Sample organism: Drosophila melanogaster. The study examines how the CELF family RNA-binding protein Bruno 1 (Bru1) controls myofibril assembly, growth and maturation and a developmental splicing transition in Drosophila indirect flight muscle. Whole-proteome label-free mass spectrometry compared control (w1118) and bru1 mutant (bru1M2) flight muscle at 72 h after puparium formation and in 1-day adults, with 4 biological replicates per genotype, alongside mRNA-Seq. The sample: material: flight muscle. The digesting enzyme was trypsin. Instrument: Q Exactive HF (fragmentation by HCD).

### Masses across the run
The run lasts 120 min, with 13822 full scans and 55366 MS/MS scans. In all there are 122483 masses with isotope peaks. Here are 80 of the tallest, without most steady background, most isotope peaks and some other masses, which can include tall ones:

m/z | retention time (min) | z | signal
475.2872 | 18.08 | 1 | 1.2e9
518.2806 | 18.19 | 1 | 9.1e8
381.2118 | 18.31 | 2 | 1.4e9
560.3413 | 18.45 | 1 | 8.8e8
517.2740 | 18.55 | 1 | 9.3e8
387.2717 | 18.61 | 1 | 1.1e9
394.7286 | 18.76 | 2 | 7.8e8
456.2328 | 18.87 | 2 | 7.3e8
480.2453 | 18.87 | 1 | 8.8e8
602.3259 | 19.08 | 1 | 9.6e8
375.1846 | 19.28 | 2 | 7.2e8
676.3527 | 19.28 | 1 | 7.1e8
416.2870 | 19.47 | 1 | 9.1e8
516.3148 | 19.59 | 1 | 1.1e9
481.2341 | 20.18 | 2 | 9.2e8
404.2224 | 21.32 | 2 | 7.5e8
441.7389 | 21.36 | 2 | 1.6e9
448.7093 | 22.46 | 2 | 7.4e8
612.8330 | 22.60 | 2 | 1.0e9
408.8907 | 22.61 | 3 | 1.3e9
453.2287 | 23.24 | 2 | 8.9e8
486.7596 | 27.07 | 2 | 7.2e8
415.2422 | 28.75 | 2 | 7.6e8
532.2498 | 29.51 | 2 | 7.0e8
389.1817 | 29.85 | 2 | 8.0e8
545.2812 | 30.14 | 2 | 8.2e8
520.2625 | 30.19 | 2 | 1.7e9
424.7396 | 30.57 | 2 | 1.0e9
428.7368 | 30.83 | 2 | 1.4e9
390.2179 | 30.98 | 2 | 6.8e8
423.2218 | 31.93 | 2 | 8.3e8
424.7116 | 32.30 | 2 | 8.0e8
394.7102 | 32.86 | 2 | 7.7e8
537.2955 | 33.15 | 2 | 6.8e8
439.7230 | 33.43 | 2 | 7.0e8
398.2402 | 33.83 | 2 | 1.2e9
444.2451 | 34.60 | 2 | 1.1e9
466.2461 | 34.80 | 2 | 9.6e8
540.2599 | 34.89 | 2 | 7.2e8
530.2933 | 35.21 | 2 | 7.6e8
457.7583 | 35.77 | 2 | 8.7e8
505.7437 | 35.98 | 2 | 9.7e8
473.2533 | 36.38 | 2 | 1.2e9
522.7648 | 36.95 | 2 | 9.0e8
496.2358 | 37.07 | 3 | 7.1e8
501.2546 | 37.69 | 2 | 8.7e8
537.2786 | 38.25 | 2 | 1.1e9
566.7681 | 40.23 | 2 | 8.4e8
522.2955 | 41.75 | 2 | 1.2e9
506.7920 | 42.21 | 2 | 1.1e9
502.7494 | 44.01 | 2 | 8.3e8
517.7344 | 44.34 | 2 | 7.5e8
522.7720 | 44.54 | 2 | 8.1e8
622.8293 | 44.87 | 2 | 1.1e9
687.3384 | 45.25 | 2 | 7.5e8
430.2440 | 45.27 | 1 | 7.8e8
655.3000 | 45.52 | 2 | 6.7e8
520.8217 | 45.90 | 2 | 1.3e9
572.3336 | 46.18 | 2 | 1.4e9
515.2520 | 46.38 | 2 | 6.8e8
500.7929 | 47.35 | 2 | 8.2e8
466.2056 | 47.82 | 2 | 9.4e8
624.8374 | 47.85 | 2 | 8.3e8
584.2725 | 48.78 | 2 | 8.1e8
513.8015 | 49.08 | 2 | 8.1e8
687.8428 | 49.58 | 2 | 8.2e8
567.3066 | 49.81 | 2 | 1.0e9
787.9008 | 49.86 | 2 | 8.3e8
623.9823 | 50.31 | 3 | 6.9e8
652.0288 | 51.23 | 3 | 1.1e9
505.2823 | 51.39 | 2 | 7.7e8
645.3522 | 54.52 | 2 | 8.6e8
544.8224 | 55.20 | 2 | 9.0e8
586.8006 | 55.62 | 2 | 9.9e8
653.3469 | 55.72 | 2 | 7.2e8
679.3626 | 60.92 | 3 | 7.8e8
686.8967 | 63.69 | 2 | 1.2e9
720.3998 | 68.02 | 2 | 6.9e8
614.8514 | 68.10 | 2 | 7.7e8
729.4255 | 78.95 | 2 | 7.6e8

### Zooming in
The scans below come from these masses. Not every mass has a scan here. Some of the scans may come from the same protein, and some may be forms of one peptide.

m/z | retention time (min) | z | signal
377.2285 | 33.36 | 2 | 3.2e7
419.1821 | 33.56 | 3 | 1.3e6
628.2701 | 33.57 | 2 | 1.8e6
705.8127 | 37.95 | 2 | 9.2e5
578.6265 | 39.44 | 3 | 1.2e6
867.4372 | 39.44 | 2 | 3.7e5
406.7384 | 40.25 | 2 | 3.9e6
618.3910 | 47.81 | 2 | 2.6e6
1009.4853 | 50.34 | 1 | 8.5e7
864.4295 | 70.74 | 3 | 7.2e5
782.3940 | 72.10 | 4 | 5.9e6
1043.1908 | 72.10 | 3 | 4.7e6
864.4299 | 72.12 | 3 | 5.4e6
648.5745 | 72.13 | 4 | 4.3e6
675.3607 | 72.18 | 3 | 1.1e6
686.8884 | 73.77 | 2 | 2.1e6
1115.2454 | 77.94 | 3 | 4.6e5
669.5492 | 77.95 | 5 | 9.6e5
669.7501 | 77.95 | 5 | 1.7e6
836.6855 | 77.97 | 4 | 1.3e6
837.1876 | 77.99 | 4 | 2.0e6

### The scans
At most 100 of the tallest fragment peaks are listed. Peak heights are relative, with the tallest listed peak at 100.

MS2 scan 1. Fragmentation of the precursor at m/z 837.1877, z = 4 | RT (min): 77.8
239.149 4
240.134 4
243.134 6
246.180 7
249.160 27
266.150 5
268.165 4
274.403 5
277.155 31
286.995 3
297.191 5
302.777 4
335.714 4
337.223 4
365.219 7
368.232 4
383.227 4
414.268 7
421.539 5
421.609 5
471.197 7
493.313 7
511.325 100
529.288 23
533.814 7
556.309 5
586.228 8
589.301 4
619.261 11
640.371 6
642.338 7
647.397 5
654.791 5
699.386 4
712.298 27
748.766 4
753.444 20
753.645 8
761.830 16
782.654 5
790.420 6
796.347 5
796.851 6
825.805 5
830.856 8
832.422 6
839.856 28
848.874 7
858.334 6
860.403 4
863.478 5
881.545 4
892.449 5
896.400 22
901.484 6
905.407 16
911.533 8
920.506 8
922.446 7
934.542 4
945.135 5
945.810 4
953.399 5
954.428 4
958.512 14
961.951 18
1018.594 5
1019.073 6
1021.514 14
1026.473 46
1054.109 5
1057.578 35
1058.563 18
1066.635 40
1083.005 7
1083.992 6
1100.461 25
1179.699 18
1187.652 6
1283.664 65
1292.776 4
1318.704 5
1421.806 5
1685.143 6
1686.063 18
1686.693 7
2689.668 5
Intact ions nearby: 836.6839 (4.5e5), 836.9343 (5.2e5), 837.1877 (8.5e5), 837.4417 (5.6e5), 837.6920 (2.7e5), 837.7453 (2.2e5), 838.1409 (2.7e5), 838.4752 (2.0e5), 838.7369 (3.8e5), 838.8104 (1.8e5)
Top candidate: AFDHDGAGSIEHADVSSILEILGQKLEPPAVK at M+2
Confidence: 99%
From: RH03361p (TpnC4, Q8SZM6)
Fragment ions: 243.13 (internal IE); 246.18 (y2); 266.15 (internal PPA); 268.17 (internal PAV); 365.22 (internal PPAV); 414.27 (y4); 471.20 (b4); 511.33 (y5); 533.81 (y10 2+); 586.23 (b5); 619.26 (b12 2+); 640.37 (y6); 654.79 (b13 2+); 712.30 (b14 2+); 748.77 (y21 3+); 753.44 (y7); 761.83 (b15 2+); 796.35 (b16-H2O 2+); 796.85 (b16-H2O 2+ isotope); 832.42 (parent-NH3 4+); 839.86 (b17-H2O 2+); 848.87 (b17 2+); 858.33 (b9); 881.55 (y8); 896.40 (b18-H2O 2+); 905.41 (b18 2+); 911.53 (y17 2+); 945.14 (b27 3+); 953.40 (b10-H2O); 958.51 (y28 3+); 961.95 (b19 2+); 1018.59 (y19 2+); 1026.47 (b20 2+); 1054.11 (y20 2+); 1066.64 (y10); 1083.01 (b21 2+); 1100.46 (b11); 1179.70 (y11); 1292.78 (y12)

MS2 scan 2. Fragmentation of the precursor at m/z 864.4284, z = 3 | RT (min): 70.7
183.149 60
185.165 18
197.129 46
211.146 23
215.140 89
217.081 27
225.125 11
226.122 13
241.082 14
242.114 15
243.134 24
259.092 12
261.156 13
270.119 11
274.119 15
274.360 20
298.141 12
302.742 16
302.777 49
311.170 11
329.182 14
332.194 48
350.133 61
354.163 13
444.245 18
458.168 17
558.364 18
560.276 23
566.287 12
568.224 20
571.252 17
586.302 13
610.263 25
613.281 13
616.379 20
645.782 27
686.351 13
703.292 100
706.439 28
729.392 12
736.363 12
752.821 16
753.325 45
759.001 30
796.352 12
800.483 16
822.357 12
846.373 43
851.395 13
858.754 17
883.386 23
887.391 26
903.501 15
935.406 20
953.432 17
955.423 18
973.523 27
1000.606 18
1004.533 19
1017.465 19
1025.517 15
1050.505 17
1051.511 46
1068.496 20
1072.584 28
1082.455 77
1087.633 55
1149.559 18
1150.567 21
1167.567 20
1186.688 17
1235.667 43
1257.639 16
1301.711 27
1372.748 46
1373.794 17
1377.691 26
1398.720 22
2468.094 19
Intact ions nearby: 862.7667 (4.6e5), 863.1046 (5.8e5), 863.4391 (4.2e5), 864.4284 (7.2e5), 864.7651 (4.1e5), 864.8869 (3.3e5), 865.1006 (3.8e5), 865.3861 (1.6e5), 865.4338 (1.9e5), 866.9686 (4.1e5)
Top candidate: AFD[-18.0106]HDGAGSIEHADVSSILEILGQK
Confidence: 20%
Next best: AFDHD[-18.0106]GAGSIEHADVSSILEILGQK 20%
From: RH03361p (TpnC4, Q8SZM6), if the peptide is right
Fragment ions, taking the likeliest candidate: 329.18 (internal AGSI); 332.19 (y3); 558.36 (y5); 568.22 (b5); 610.26 (b12 2+); 645.78 (b13 2+); 703.29 (b14 2+); 752.82 (b15 2+); 796.35 (b16 2+); 800.48 (y7); 858.75 (parent-NH3 3+); 887.39 (b18-H2O 2+); 935.41 (b10-H2O); 1000.61 (y9); 1017.47 (b20 2+); 1082.46 (b11); 1087.63 (y10); 1186.69 (y11); 1301.71 (y12); 1372.75 (y13)

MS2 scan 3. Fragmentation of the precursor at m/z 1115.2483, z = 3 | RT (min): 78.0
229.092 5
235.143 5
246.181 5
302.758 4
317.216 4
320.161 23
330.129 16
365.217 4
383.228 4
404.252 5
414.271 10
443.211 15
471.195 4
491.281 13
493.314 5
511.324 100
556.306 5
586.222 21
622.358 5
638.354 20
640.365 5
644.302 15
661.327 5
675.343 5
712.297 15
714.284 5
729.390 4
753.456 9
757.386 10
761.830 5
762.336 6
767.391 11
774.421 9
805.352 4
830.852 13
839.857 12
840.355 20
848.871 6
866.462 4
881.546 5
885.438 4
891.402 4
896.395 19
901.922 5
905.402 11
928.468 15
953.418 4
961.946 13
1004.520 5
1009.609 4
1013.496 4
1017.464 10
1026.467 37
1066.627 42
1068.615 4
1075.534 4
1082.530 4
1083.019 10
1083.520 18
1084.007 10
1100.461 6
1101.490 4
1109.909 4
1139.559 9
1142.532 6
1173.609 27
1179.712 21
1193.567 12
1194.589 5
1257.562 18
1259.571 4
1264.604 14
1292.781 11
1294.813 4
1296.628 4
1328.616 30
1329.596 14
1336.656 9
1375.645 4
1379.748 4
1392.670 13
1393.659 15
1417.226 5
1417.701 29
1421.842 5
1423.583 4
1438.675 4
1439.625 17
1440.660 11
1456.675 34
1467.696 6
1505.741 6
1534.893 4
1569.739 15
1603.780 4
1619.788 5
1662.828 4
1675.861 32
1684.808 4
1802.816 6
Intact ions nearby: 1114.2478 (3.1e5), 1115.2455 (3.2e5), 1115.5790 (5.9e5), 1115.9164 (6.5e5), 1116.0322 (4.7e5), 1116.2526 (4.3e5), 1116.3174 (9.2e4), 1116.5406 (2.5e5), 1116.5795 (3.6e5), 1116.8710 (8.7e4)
Top candidate: AFDHDGAGSIEHADVSSILEILGQKLEPPAVK
Confidence: 99%
From: RH03361p (TpnC4, Q8SZM6)
Fragment ions: 246.18 (y2); 317.22 (y3); 365.22 (internal PPAV); 414.27 (y4); 471.20 (b4); 511.32 (y5); 586.22 (b5); 622.36 (y6-H2O); 640.37 (y6); 712.30 (b14 2+); 714.28 (b7); 753.46 (y7); 761.83 (b15 2+); 762.34 (b15 2+ isotope); 805.35 (b16 2+); 839.86 (b17-H2O 2+); 840.36 (b17-H2O 2+ isotope); 848.87 (b17 2+); 881.55 (y8); 896.40 (b18-H2O 2+); 905.40 (b18 2+); 953.42 (b10-H2O); 961.95 (b19 2+); 1009.61 (y9); 1017.46 (b20-H2O 2+); 1026.47 (b20 2+); 1066.63 (y10); 1083.02 (b21 2+); 1083.52 (b21 2+ isotope); 1100.46 (b11); 1139.56 (b22 2+); 1179.71 (y11); 1292.78 (y12); 1379.75 (y27 2+); 1417.23 (b27 2+); 1421.84 (y13); 1423.58 (b14); 1505.74 (b29-NH3 2+); 1534.89 (y14)

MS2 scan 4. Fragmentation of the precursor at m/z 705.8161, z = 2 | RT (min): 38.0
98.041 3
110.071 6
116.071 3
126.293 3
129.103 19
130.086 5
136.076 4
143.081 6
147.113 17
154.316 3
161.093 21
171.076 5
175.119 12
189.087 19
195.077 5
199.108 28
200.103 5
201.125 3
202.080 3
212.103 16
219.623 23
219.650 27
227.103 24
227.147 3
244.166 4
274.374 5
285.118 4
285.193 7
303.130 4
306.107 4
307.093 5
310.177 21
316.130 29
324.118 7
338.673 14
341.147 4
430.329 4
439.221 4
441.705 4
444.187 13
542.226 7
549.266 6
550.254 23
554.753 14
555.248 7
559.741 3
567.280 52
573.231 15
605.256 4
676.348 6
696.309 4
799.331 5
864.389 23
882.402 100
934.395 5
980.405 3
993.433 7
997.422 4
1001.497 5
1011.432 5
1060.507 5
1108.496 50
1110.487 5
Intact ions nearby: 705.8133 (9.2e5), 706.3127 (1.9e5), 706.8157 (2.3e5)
Top candidate: unknown

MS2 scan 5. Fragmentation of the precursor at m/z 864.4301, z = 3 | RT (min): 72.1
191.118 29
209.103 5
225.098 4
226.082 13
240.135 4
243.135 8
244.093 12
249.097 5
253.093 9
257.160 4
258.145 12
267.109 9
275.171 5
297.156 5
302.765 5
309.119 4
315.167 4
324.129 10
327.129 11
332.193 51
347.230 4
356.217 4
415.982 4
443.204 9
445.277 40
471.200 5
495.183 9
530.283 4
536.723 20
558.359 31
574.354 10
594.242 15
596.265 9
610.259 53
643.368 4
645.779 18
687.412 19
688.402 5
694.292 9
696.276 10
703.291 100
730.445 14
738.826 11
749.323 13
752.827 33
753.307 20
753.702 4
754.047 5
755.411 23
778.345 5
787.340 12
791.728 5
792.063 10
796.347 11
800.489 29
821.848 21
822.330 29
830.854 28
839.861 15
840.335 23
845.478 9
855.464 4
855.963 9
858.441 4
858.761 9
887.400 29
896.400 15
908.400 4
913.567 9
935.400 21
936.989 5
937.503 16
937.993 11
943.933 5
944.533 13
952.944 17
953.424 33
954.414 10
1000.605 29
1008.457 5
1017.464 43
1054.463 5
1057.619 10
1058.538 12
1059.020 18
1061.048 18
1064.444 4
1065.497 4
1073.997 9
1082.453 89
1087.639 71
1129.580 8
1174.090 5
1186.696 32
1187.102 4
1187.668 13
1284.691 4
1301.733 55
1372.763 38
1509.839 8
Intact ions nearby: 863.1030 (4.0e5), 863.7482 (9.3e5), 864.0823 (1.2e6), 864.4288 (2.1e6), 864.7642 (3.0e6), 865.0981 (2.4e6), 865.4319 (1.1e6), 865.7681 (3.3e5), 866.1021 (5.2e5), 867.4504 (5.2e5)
Top candidate: AFDHD[-18.0106]GAGSIEHADVSSILEILGQK
Confidence: 85%
From: RH03361p (TpnC4, Q8SZM6)
Fragment ions: 191.12 (a2); 209.10 (internal HA); 225.10 (internal DH-CO); 226.08 (internal D[-18.0106]GA); 243.14 (internal IE); 249.10 (internal EH-H2O); 253.09 (internal DH); 257.16 (y2-H2O); 258.15 (y2-NH3); 267.11 (internal EH); 275.17 (y2); 315.17 (y3-NH3); 324.13 (internal HAD); 332.19 (y3); 356.22 (internal ILE); 443.20 (a4); 445.28 (y4); 471.20 (b4); 558.36 (y5); 610.26 (b12 2+); 645.78 (b13 2+); 687.41 (y6); 694.29 (b14-H2O 2+); 696.28 (b7); 703.29 (b14 2+); 752.83 (b15 2+); 753.31 (b8); 755.41 (y14 2+); 787.34 (b16-H2O 2+); 791.73 (y23 3+); 792.06 (y23 3+ isotope); 796.35 (b16 2+); 800.49 (y7); 822.33 (b9-H2O); 830.85 (b17-H2O 2+); 839.86 (b17 2+); 840.34 (b9); 858.76 (parent-NH3 3+); 887.40 (b18-H2O 2+); 896.40 (b18 2+); 913.57 (y8); 935.40 (b10-H2O); 943.93 (b19-H2O 2+); 952.94 (b19 2+); 953.42 (b10); 1000.61 (y9); 1008.46 (b20-H2O 2+); 1017.46 (b20 2+); 1054.46 (a11); 1061.05 (y21 2+); 1064.44 (b11-H2O); 1074.00 (b21 2+); 1082.45 (b11); 1087.64 (y10); 1129.58 (y22 2+); 1186.70 (y11); 1187.10 (y23 2+); 1284.69 (y12-NH3); 1301.73 (y12); 1372.76 (y13); 1509.84 (y14)

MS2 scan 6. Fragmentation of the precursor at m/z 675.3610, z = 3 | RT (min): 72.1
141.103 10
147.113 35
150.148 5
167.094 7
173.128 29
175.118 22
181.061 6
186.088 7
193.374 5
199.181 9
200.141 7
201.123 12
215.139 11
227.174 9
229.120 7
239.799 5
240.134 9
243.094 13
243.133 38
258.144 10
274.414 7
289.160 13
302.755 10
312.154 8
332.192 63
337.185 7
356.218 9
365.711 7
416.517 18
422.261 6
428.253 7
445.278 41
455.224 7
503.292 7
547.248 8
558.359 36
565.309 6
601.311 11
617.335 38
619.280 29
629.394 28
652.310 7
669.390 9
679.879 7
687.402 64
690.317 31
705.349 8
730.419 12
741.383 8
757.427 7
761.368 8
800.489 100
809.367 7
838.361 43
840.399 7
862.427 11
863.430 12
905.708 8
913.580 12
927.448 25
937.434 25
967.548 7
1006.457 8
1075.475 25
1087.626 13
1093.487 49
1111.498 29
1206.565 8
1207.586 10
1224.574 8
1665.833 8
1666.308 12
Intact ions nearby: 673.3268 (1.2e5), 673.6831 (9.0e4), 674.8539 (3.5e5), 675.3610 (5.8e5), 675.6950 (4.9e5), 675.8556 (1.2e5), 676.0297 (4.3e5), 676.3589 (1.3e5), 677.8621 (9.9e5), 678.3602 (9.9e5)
Against scan 5, this peptide measures about 567.21 Da lighter. Recurring here: that scan's y3, y4, y5, y6, y7, y8 and y10.
Top candidate: GAGSIEHADVSSILEILGQK
Confidence: 99%
From: RH03361p (TpnC4, Q8SZM6)
Fragment ions: 147.11 (y1); 173.13 (internal SI-CO); 186.09 (b3); 199.18 (internal IL-CO); 201.12 (internal SI); 215.14 (internal IE-CO); 227.17 (internal IL); 243.13 (internal IE); 258.14 (y2-NH3); 332.19 (y3); 356.22 (internal ILE); 428.25 (y4-NH3); 445.28 (y4); 547.25 (b12-H2O 2+); 558.36 (y5); 652.31 (b7); 669.39 (y6-H2O); 687.40 (y6); 800.49 (y7); 838.36 (b9); 913.58 (y8); 937.43 (b10); 1006.46 (b11-H2O); 1087.63 (y10); 1093.49 (b12-H2O); 1111.50 (b12); 1206.57 (b13-H2O); 1224.57 (b13)

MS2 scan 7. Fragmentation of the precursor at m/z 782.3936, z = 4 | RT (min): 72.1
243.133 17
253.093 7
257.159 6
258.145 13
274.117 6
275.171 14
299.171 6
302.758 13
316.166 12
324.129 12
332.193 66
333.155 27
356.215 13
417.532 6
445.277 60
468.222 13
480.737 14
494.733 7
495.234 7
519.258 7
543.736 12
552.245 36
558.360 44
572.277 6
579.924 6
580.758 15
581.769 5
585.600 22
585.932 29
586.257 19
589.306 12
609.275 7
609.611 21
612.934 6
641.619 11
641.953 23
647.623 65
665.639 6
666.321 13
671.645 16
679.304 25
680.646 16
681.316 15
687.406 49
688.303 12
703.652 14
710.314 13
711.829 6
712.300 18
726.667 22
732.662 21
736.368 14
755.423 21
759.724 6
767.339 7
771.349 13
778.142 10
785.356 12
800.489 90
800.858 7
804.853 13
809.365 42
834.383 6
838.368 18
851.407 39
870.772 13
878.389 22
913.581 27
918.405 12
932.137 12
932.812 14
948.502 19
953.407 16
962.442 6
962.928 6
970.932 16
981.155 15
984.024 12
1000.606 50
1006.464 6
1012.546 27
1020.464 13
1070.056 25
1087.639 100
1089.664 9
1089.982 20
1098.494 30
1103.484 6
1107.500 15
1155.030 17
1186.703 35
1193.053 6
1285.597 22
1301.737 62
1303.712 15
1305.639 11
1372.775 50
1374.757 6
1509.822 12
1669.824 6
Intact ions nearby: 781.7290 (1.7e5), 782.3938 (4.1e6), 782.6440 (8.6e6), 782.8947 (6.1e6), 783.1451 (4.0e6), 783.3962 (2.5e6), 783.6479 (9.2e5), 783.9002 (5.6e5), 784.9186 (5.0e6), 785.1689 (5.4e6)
Compared with scan 6, the neutral mass is about 1102.48 Da heavier. Shared peaks include scan 6's y3, y4, y5, y6, y7, y8 and y10.
Top candidate: NAFK[+57.0215]AFDHDGAGSIEHADVSSILEILGQK
Confidence: 70%
From: RH03361p (TpnC4, Q8SZM6), if the peptide is right
Fragment ions: 243.13 (internal IE); 253.09 (internal DH); 257.16 (y2-H2O); 258.15 (y2-NH3); 275.17 (y2); 299.17 (internal LGQ); 324.13 (internal HAD); 332.19 (y3); 333.16 (b3); 356.22 (internal ILE); 445.28 (y4); 494.73 (b8 2+); 495.23 (b8 2+ isotope); 519.26 (internal K[+57.0215]AFD); 543.74 (b9-NH3 2+); 552.25 (b9 2+); 558.36 (y5); 572.28 (b5-NH3); 580.76 (b10 2+); 585.60 (b16 3+); 585.93 (b16 3+ isotope); 589.31 (b5); 609.28 (b17 3+); 647.62 (b18 3+); 679.30 (b13-H2O 2+); 680.65 (b19 3+); 687.41 (y6); 688.30 (b13 2+); 736.37 (b6); 755.42 (y14 2+); 778.14 (parent-NH3 4+); 800.49 (y7); 800.86 (b15-NH3 2+); 809.37 (b15 2+); 834.38 (b7-NH3); 851.41 (b7); 913.58 (y8); 932.14 (y26 3+); 948.50 (y18 2+); 970.93 (b18 2+); 981.16 (y27 3+); 984.02 (y19 2+); 1000.61 (y9); 1012.55 (y20 2+); 1020.46 (b19 2+); 1070.06 (y21 2+); 1087.64 (y10); 1098.49 (b21-H2O 2+); 1103.48 (b9); 1107.50 (b21 2+); 1155.03 (b22-H2O 2+); 1186.70 (y11); 1301.74 (y12); 1372.78 (y13); 1509.82 (y14)

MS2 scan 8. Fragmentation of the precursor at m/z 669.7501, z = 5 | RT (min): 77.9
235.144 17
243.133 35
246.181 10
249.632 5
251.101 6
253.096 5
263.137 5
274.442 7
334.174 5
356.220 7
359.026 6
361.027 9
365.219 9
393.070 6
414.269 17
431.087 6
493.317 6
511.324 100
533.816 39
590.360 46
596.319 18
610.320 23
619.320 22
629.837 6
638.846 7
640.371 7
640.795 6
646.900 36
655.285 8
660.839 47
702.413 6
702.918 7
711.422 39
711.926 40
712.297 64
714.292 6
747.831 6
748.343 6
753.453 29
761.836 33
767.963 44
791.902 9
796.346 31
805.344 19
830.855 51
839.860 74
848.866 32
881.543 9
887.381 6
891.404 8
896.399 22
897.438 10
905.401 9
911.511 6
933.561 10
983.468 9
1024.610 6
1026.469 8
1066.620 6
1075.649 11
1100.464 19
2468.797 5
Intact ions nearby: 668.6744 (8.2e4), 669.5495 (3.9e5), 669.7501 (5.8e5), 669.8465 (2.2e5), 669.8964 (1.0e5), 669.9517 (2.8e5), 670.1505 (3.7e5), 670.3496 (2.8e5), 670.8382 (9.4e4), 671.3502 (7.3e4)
Top candidate: AFDHDGAGSIEHADVSSILEILGQKLEPPAVK at M+1
Confidence: 99%
From: RH03361p (TpnC4, Q8SZM6)
Fragment ions: 243.13 (internal IE); 246.18 (y2); 356.22 (y10 3+); 365.22 (internal PPAV); 414.27 (y4); 511.32 (y5); 533.82 (y10 2+); 590.36 (y11 2+); 640.37 (y6); 646.90 (y12 2+); 702.41 (y13-H2O 2+); 702.92 (y13-NH3 2+); 711.42 (y13 2+); 711.93 (y13 2+ isotope); 712.30 (b14 2+); 714.29 (b7); 753.45 (y7); 761.84 (b15 2+); 767.96 (y14 2+); 796.35 (b16-H2O 2+); 805.34 (b16 2+); 839.86 (b17-H2O 2+); 848.87 (b17 2+); 881.54 (y8); 896.40 (b18-H2O 2+); 905.40 (b18 2+); 1026.47 (b20 2+); 1066.62 (y10); 1100.46 (b11)

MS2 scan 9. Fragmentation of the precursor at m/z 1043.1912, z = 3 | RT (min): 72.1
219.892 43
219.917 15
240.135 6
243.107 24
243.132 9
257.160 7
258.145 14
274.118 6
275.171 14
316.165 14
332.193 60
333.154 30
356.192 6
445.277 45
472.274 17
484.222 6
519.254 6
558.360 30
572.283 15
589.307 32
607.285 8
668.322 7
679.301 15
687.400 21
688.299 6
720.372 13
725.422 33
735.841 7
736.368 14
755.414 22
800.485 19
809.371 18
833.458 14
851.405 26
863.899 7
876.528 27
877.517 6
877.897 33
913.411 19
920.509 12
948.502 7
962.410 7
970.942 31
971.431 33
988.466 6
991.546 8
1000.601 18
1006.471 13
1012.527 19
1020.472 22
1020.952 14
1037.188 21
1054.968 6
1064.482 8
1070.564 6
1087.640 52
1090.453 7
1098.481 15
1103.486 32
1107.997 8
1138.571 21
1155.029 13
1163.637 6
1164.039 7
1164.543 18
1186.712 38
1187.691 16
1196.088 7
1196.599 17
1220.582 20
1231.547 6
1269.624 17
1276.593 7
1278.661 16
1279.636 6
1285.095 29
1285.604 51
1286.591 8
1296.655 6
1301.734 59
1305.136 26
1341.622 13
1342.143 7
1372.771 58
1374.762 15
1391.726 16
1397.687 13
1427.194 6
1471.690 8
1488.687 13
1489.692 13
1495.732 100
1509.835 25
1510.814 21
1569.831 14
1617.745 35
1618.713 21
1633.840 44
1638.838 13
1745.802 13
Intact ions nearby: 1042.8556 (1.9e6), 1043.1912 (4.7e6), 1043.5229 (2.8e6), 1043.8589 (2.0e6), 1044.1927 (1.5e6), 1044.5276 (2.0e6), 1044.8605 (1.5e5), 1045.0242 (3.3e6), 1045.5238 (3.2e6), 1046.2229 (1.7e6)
Against scan 6, the neutral mass is about 1103.49 Da heavier. The peaks in common include that scan's y3, y4, y5, y6, y7 and y10.
Top candidate: NAFK[+58.0055]AFDHDGAGSIEHADVSSILEILGQK
Confidence: 75%
From: RH03361p (TpnC4, Q8SZM6), if the peptide is right
Fragment ions: 243.13 (internal IE); 257.16 (y2-H2O); 258.15 (y2-NH3); 275.17 (y2); 332.19 (y3); 333.15 (b3); 445.28 (y4); 519.25 (b4); 558.36 (y5); 572.28 (b5-H2O); 687.40 (y6); 755.41 (y14 2+); 800.49 (y7); 948.50 (y18 2+); 962.41 (b18-H2O 2+); 971.43 (b18 2+); 1000.60 (y9); 1012.53 (y20 2+); 1020.95 (b19 2+); 1037.19 (parent-H2O 3+); 1064.48 (b20 2+); 1087.64 (y10); 1108.00 (b21 2+); 1138.57 (y22 2+); 1164.54 (b22 2+); 1186.71 (y11); 1196.09 (y23 2+); 1196.60 (y23 2+ isotope); 1269.62 (y24 2+); 1276.59 (b24-H2O 2+); 1285.60 (b24 2+); 1296.66 (y25-NH3 2+); 1301.73 (y12); 1305.14 (y25 2+); 1342.14 (b25 2+); 1372.77 (y13); 1427.19 (b27 2+); 1489.69 (b14); 1509.84 (y14); 1618.71 (b15); 1638.84 (y15)

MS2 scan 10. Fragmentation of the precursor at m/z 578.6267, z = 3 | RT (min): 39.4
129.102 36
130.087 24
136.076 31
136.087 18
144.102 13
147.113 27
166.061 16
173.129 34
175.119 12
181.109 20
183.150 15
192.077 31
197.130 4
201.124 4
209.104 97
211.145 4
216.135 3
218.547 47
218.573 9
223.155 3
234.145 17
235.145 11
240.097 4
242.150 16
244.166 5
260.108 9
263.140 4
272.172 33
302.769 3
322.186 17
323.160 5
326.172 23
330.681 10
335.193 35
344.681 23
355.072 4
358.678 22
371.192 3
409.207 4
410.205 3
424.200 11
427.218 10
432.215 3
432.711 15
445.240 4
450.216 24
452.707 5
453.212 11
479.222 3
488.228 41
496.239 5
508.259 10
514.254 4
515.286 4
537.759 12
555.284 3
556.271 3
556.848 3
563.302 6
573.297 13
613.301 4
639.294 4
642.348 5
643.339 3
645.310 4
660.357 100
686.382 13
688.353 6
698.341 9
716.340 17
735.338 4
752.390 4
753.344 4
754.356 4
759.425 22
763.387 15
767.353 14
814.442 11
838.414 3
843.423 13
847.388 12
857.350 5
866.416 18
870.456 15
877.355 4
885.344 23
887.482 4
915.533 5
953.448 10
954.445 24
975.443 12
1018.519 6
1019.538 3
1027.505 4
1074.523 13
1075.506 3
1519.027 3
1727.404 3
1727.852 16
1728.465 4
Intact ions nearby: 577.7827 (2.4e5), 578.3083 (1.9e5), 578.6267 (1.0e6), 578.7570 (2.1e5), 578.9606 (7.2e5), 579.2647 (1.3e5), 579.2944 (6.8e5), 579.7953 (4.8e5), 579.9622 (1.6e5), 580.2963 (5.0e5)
Top candidate: AHIQEHMQVPIDTSK
Confidence: 99%
From: Uncharacterized protein, isoform A (Dmel\CG17271, Q9VDI5)
Fragment ions: 129.10 (y1-H2O); 130.09 (y1-NH3); 147.11 (y1); 181.11 (a2); 183.15 (internal PI-CO); 197.13 (internal VP); 209.10 (b2); 211.15 (internal PI); 216.14 (y2-H2O); 234.15 (y2); 242.15 (internal IQ); 260.11 (internal MQ); 322.19 (b3); 326.17 (internal PID); 330.68 (y6 2+); 335.19 (y3); 358.68 (b6 2+); 371.19 (internal IQE); 424.20 (b7 2+); 427.22 (internal PIDT); 432.22 (y4-H2O); 450.22 (y4); 479.22 (b8-H2O 2+); 488.23 (b8 2+); 514.25 (internal PIDTS); 537.76 (b9 2+); 563.30 (y5); 642.35 (y6-H2O); 643.34 (y6-NH3); 660.36 (y6); 688.35 (a6); 698.34 (b6-H2O); 716.34 (b6); 759.43 (y7); 763.39 (y13 2+); 847.39 (b7); 870.46 (y8-NH3); 887.48 (y8); 975.44 (b8); 1018.52 (y9); 1074.52 (b9)

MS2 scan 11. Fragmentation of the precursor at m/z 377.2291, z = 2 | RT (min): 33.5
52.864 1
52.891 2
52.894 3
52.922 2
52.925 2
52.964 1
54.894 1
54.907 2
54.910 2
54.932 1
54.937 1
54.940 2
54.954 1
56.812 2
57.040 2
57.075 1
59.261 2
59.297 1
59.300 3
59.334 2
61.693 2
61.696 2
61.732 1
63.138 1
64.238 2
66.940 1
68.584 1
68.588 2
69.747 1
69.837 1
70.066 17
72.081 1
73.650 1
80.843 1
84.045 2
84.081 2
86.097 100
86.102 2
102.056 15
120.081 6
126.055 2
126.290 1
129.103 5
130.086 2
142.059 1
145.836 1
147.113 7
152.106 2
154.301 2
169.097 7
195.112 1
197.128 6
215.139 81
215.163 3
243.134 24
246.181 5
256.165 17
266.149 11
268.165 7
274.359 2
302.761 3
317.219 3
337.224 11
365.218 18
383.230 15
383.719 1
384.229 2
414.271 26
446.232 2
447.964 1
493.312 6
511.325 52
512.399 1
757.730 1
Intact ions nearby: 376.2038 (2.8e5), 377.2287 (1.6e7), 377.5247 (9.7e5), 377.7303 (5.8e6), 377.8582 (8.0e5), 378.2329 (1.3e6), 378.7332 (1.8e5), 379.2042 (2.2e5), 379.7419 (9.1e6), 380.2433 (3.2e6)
Compared with scan 3, this peptide measures about 2590.28 Da lighter. Recurring here: that scan's y2, y3, y4 and y5.
Top candidate: LEPPAVK
Confidence: 98%
From: RH03361p (TpnC4, Q8SZM6)
Fragment ions: 70.07 (immonium P); 72.08 (immonium V); 84.05 (immonium E-H2O); 84.08 (immonium K-NH3); 86.10 (immonium L/I); 102.06 (immonium E); 129.10 (y1-H2O); 130.09 (y1-NH3); 147.11 (y1); 169.10 (internal PA); 195.11 (internal PP); 215.14 (a2); 243.13 (b2); 246.18 (y2); 256.17 (y5 2+); 266.15 (internal PPA); 268.17 (internal PAV); 317.22 (y3); 365.22 (internal PPAV); 414.27 (y4); 511.33 (y5)

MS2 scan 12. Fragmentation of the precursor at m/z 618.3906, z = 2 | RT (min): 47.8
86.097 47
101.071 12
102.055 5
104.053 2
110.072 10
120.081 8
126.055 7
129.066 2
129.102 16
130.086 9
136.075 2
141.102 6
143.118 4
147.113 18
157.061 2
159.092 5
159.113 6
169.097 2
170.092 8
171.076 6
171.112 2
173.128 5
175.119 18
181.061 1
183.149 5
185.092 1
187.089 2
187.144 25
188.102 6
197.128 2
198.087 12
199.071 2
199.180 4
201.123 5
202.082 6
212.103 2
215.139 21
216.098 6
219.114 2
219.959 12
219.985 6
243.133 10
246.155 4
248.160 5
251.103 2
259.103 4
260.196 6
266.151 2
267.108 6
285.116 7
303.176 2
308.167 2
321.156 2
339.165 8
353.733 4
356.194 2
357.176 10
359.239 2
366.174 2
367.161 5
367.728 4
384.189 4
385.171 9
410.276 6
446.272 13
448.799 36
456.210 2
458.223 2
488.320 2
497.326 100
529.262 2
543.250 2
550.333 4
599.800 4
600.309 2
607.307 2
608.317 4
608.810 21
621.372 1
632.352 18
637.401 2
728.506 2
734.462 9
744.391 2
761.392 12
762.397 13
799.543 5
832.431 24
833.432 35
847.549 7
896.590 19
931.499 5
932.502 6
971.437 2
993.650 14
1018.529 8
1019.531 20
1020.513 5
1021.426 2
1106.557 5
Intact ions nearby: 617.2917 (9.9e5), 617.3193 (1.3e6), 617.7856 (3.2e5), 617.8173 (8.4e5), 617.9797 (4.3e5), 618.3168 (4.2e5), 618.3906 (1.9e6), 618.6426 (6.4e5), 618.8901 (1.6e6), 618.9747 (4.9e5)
Compared with scan 11, this peptide measures about 482.32 Da heavier. The peaks in common include that scan's b2 and y1. Shifted by that mass, divided by the ion's charge: scan 11's y2 to 728.51 (y6 here), y3 to 799.54 (y7 here), y4 to 896.59 (y8 here), y5 to 993.65 (y9 here), y5 2+ to 497.33 (y9 2+ here).
Top candidate: LEPPAVK[+57.0215]ALIK
Confidence: 70%
From: RH03361p (TpnC4, Q8SZM6), if the peptide is right
Fragment ions: 86.10 (immonium L/I); 102.06 (immonium E); 129.10 (y1-H2O); 130.09 (y1-NH3); 147.11 (y1); 215.14 (a2); 243.13 (b2); 260.20 (y2); 266.15 (internal PPA); 448.80 (y8 2+); 497.33 (y9 2+); 550.33 (internal PPAVK[+57.0215]); 621.37 (internal PPAVK[+57.0215]A); 637.40 (internal PAVK[+57.0215]AL); 728.51 (y6); 799.54 (y7); 896.59 (y8); 993.65 (y9)

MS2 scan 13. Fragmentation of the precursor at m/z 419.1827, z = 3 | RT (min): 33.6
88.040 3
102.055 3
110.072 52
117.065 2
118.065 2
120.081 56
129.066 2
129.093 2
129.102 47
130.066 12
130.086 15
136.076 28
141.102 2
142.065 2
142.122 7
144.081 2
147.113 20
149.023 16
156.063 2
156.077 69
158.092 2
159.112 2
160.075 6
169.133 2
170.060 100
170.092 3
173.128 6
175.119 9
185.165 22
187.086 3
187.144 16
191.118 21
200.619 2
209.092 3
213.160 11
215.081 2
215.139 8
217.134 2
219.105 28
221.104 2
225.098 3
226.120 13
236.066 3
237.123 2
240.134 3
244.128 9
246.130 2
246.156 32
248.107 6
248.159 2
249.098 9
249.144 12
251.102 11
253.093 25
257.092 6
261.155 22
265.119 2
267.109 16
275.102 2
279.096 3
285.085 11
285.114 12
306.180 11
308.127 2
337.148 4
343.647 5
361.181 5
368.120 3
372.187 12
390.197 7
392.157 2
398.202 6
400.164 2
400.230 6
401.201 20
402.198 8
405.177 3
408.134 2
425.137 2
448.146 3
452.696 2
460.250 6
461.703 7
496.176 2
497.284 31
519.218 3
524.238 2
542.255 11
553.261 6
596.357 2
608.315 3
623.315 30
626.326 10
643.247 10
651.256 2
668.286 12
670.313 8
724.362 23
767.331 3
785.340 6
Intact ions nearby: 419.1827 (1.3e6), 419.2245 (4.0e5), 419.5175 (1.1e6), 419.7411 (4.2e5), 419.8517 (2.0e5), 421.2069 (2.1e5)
Top candidate: AFDHDGAGSIEH
Confidence: 99%
From: RH03361p (TpnC4, Q8SZM6)
Fragment ions: 88.04 (immonium D); 102.06 (immonium E); 110.07 (immonium H); 120.08 (immonium F); 156.08 (y1); 191.12 (a2); 267.11 (y2-H2O); 368.12 (internal DHD); 398.20 (y3); 425.14 (internal DHDG); 452.70 (y9-H2O 2+); 461.70 (y9 2+); 519.22 (y10 2+); 542.26 (y5); 643.25 (b6); 670.31 (y7); 767.33 (y8-H2O); 785.34 (y8)

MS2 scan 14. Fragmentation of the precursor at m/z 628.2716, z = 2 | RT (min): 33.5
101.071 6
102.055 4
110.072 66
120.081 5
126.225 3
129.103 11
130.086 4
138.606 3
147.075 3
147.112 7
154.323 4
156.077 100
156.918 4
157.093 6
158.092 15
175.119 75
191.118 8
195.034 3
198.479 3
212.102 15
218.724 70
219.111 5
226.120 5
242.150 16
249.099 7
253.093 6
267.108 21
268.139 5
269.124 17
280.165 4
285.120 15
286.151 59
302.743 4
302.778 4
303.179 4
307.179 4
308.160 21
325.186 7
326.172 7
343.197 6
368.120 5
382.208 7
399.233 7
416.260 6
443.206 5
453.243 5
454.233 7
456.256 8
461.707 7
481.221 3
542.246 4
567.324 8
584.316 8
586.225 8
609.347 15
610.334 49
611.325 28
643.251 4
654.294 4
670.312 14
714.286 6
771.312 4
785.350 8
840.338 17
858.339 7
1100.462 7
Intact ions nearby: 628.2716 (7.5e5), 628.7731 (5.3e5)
The same neutral mass as scan 13, at another charge and at about the same time. Shared peaks include that scan's b6, y1, y5, y7, y8 and y9 2+.
Top candidate: AFDHDGAGSIEH
Confidence: 99%
From: RH03361p (TpnC4, Q8SZM6)
Fragment ions: 102.06 (immonium E); 110.07 (immonium H); 120.08 (immonium F); 156.08 (y1); 191.12 (a2); 219.11 (b2); 267.11 (y2-H2O); 285.12 (y2); 368.12 (internal DHD); 461.71 (y9 2+); 542.25 (y5); 586.23 (b5); 643.25 (b6); 670.31 (y7); 714.29 (b7); 771.31 (b8); 785.35 (y8); 840.34 (b9-H2O); 858.34 (b9); 1100.46 (b11)

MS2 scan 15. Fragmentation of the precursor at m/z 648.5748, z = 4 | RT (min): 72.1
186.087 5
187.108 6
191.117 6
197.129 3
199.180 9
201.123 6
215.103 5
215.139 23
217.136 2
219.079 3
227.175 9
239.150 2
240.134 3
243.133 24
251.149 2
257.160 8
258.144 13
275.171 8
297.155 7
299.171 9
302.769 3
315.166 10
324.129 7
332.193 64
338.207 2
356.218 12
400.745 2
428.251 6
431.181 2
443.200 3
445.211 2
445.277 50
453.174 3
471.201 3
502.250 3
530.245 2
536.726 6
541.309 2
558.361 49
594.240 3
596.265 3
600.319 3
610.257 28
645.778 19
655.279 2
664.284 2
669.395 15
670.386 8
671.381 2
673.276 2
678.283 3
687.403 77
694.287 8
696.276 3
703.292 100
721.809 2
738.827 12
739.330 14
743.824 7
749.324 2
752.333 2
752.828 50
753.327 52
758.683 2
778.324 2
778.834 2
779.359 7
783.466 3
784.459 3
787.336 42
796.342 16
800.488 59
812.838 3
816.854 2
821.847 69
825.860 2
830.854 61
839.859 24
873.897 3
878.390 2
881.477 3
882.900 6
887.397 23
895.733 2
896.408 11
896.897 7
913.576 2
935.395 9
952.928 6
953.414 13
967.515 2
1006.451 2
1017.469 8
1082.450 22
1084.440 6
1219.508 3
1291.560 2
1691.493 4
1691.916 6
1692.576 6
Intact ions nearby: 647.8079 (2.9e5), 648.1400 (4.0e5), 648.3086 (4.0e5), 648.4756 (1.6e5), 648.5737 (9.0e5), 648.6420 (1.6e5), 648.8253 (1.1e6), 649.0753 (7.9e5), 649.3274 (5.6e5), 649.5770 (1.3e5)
Same neutral mass as scan 5, at another charge and at about the same time. The peaks in common include scan 5's b20 2+, y2, y3, y4, y5, y6, y7 and y8.
Top candidate: AFDHD[-18.0106]GAGSIEHADVSSILEILGQK
Confidence: 65%
Next best: AFD[-18.0106]HDGAGSIEHADVSSILEILGQK 10%; AFDHDGAGS[-18.0106]IEHADVSSILEILGQK 5%
From: RH03361p (TpnC4, Q8SZM6)
Fragment ions, taking the likeliest candidate: 186.09 (internal GQ); 187.11 (internal VS); 191.12 (a2); 199.18 (internal IL-CO); 201.12 (internal SI); 215.10 (internal DV); 215.14 (internal IE-CO); 227.18 (internal IL); 243.13 (internal IE); 257.16 (y2-H2O); 258.14 (y2-NH3); 275.17 (y2); 299.17 (internal LGQ); 315.17 (y3-NH3); 324.13 (internal HAD); 332.19 (y3); 338.21 (internal ILE-H2O); 356.22 (internal ILE); 400.75 (y7 2+); 428.25 (y4-NH3); 445.28 (y4); 453.17 (internal EHAD); 471.20 (b4); 558.36 (y5); 610.26 (b12 2+); 645.78 (b13 2+); 669.40 (y6-H2O); 670.39 (y6-NH3); 687.40 (y6); 694.29 (b14-H2O 2+); 696.28 (b7); 703.29 (b14 2+); 743.82 (b15-H2O 2+); 752.83 (b15 2+); 753.33 (b15 2+ isotope); 783.47 (y7-NH3); 787.34 (b16-H2O 2+); 796.34 (b16 2+); 800.49 (y7); 830.85 (b17-H2O 2+); 839.86 (b17 2+); 887.40 (b18-H2O 2+); 896.41 (b18 2+); 913.58 (y8); 935.40 (b10-H2O); 952.93 (b19 2+); 953.41 (b10); 1017.47 (b20 2+); 1082.45 (b11); 1219.51 (b12)

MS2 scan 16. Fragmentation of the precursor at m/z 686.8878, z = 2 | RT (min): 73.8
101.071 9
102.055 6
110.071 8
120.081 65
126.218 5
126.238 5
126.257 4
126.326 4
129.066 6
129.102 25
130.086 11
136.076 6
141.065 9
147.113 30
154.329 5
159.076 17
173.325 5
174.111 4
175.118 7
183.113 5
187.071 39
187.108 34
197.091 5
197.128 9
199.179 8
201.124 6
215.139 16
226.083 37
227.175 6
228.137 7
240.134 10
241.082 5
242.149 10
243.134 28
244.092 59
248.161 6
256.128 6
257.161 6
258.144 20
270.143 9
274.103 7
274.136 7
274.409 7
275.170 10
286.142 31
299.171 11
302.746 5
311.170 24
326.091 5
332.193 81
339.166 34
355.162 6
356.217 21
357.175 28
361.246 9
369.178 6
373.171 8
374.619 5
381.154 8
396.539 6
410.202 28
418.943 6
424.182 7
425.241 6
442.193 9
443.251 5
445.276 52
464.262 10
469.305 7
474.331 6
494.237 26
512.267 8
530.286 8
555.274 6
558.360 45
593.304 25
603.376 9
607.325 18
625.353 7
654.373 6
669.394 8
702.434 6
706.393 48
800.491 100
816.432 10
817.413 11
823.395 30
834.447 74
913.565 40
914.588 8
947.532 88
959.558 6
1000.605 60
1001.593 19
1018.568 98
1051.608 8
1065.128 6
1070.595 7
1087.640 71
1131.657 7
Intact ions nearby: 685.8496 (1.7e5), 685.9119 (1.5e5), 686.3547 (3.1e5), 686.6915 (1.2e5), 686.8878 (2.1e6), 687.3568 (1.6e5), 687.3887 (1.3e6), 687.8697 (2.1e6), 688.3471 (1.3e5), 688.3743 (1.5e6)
Against scan 6, the neutral mass is about 651.30 Da lighter. Recurring here: scan 6's y1, y3, y4, y5, y7, y8 and y10. Moved by the same mass: scan 6's b10 to 286.14 (b3 here).
Top candidate: ADVSSILEILGQK
Confidence: 99%
From: RH03361p (TpnC4, Q8SZM6)
Fragment ions: 101.07 (immonium Q); 102.06 (immonium E); 129.10 (y1-H2O); 130.09 (y1-NH3); 147.11 (y1); 159.08 (a2); 187.07 (b2); 257.16 (y2-H2O); 258.14 (a3); 275.17 (y2); 286.14 (b3); 299.17 (internal LGQ); 332.19 (y3); 355.16 (b4-H2O); 356.22 (internal ILE); 373.17 (b4); 442.19 (b5-H2O); 443.25 (internal SILE); 445.28 (y4); 469.31 (internal ILEI); 555.27 (b6-H2O); 558.36 (y5); 669.39 (y6-H2O); 800.49 (y7); 913.57 (y8); 1000.61 (y9); 1087.64 (y10)

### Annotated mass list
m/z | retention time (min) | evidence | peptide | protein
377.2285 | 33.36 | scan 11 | LEPPAVK | TpnC4
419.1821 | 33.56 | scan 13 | AFDHDGAGSIEH | TpnC4
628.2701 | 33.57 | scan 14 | AFDHDGAGSIEH | TpnC4
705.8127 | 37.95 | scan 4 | no label | -
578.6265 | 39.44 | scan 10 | AHIQEHMQVPIDTSK | Uncharacterized protein, isoform A (Q9VDI5)
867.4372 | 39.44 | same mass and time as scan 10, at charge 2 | AHIQEHMQVPIDTSK | Uncharacterized protein, isoform A (Q9VDI5)
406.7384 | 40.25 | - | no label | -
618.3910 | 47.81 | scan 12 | LEPPAVK[+57.0215]ALIK (uncertain) | TpnC4, if the peptide is right
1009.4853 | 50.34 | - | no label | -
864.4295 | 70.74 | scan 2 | AFD[-18.0106]HDGAGSIEHADVSSILEILGQK (only a guess) | TpnC4, if the peptide is right
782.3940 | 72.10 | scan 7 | NAFK[+57.0215]AFDHDGAGSIEHADVSSILEILGQK (uncertain) | TpnC4, if the peptide is right
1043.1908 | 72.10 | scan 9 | NAFK[+58.0055]AFDHDGAGSIEHADVSSILEILGQK (uncertain) | TpnC4, if the peptide is right
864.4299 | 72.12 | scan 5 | AFDHD[-18.0106]GAGSIEHADVSSILEILGQK | TpnC4
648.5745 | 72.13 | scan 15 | AFDHD[-18.0106]GAGSIEHADVSSILEILGQK (site uncertain) | TpnC4
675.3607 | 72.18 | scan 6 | GAGSIEHADVSSILEILGQK | TpnC4
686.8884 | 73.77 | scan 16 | ADVSSILEILGQK | TpnC4
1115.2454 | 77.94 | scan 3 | AFDHDGAGSIEHADVSSILEILGQKLEPPAVK | TpnC4
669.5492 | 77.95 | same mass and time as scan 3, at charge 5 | AFDHDGAGSIEHADVSSILEILGQKLEPPAVK | TpnC4
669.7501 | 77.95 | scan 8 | AFDHDGAGSIEHADVSSILEILGQKLEPPAVK at M+1 | TpnC4
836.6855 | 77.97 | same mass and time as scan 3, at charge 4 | AFDHDGAGSIEHADVSSILEILGQKLEPPAVK | TpnC4
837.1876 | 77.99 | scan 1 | AFDHDGAGSIEHADVSSILEILGQKLEPPAVK at M+2 | TpnC4

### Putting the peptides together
- Scans 1, 3, 5, 6, 8, 11, 13, 14, 15 and 16: 6 peptides of RH03361p (TpnC4, Q8SZM6). These scans cover residues 20-51 of its 153 residues. Scans 2, 7, 9 and 12 may belong here too.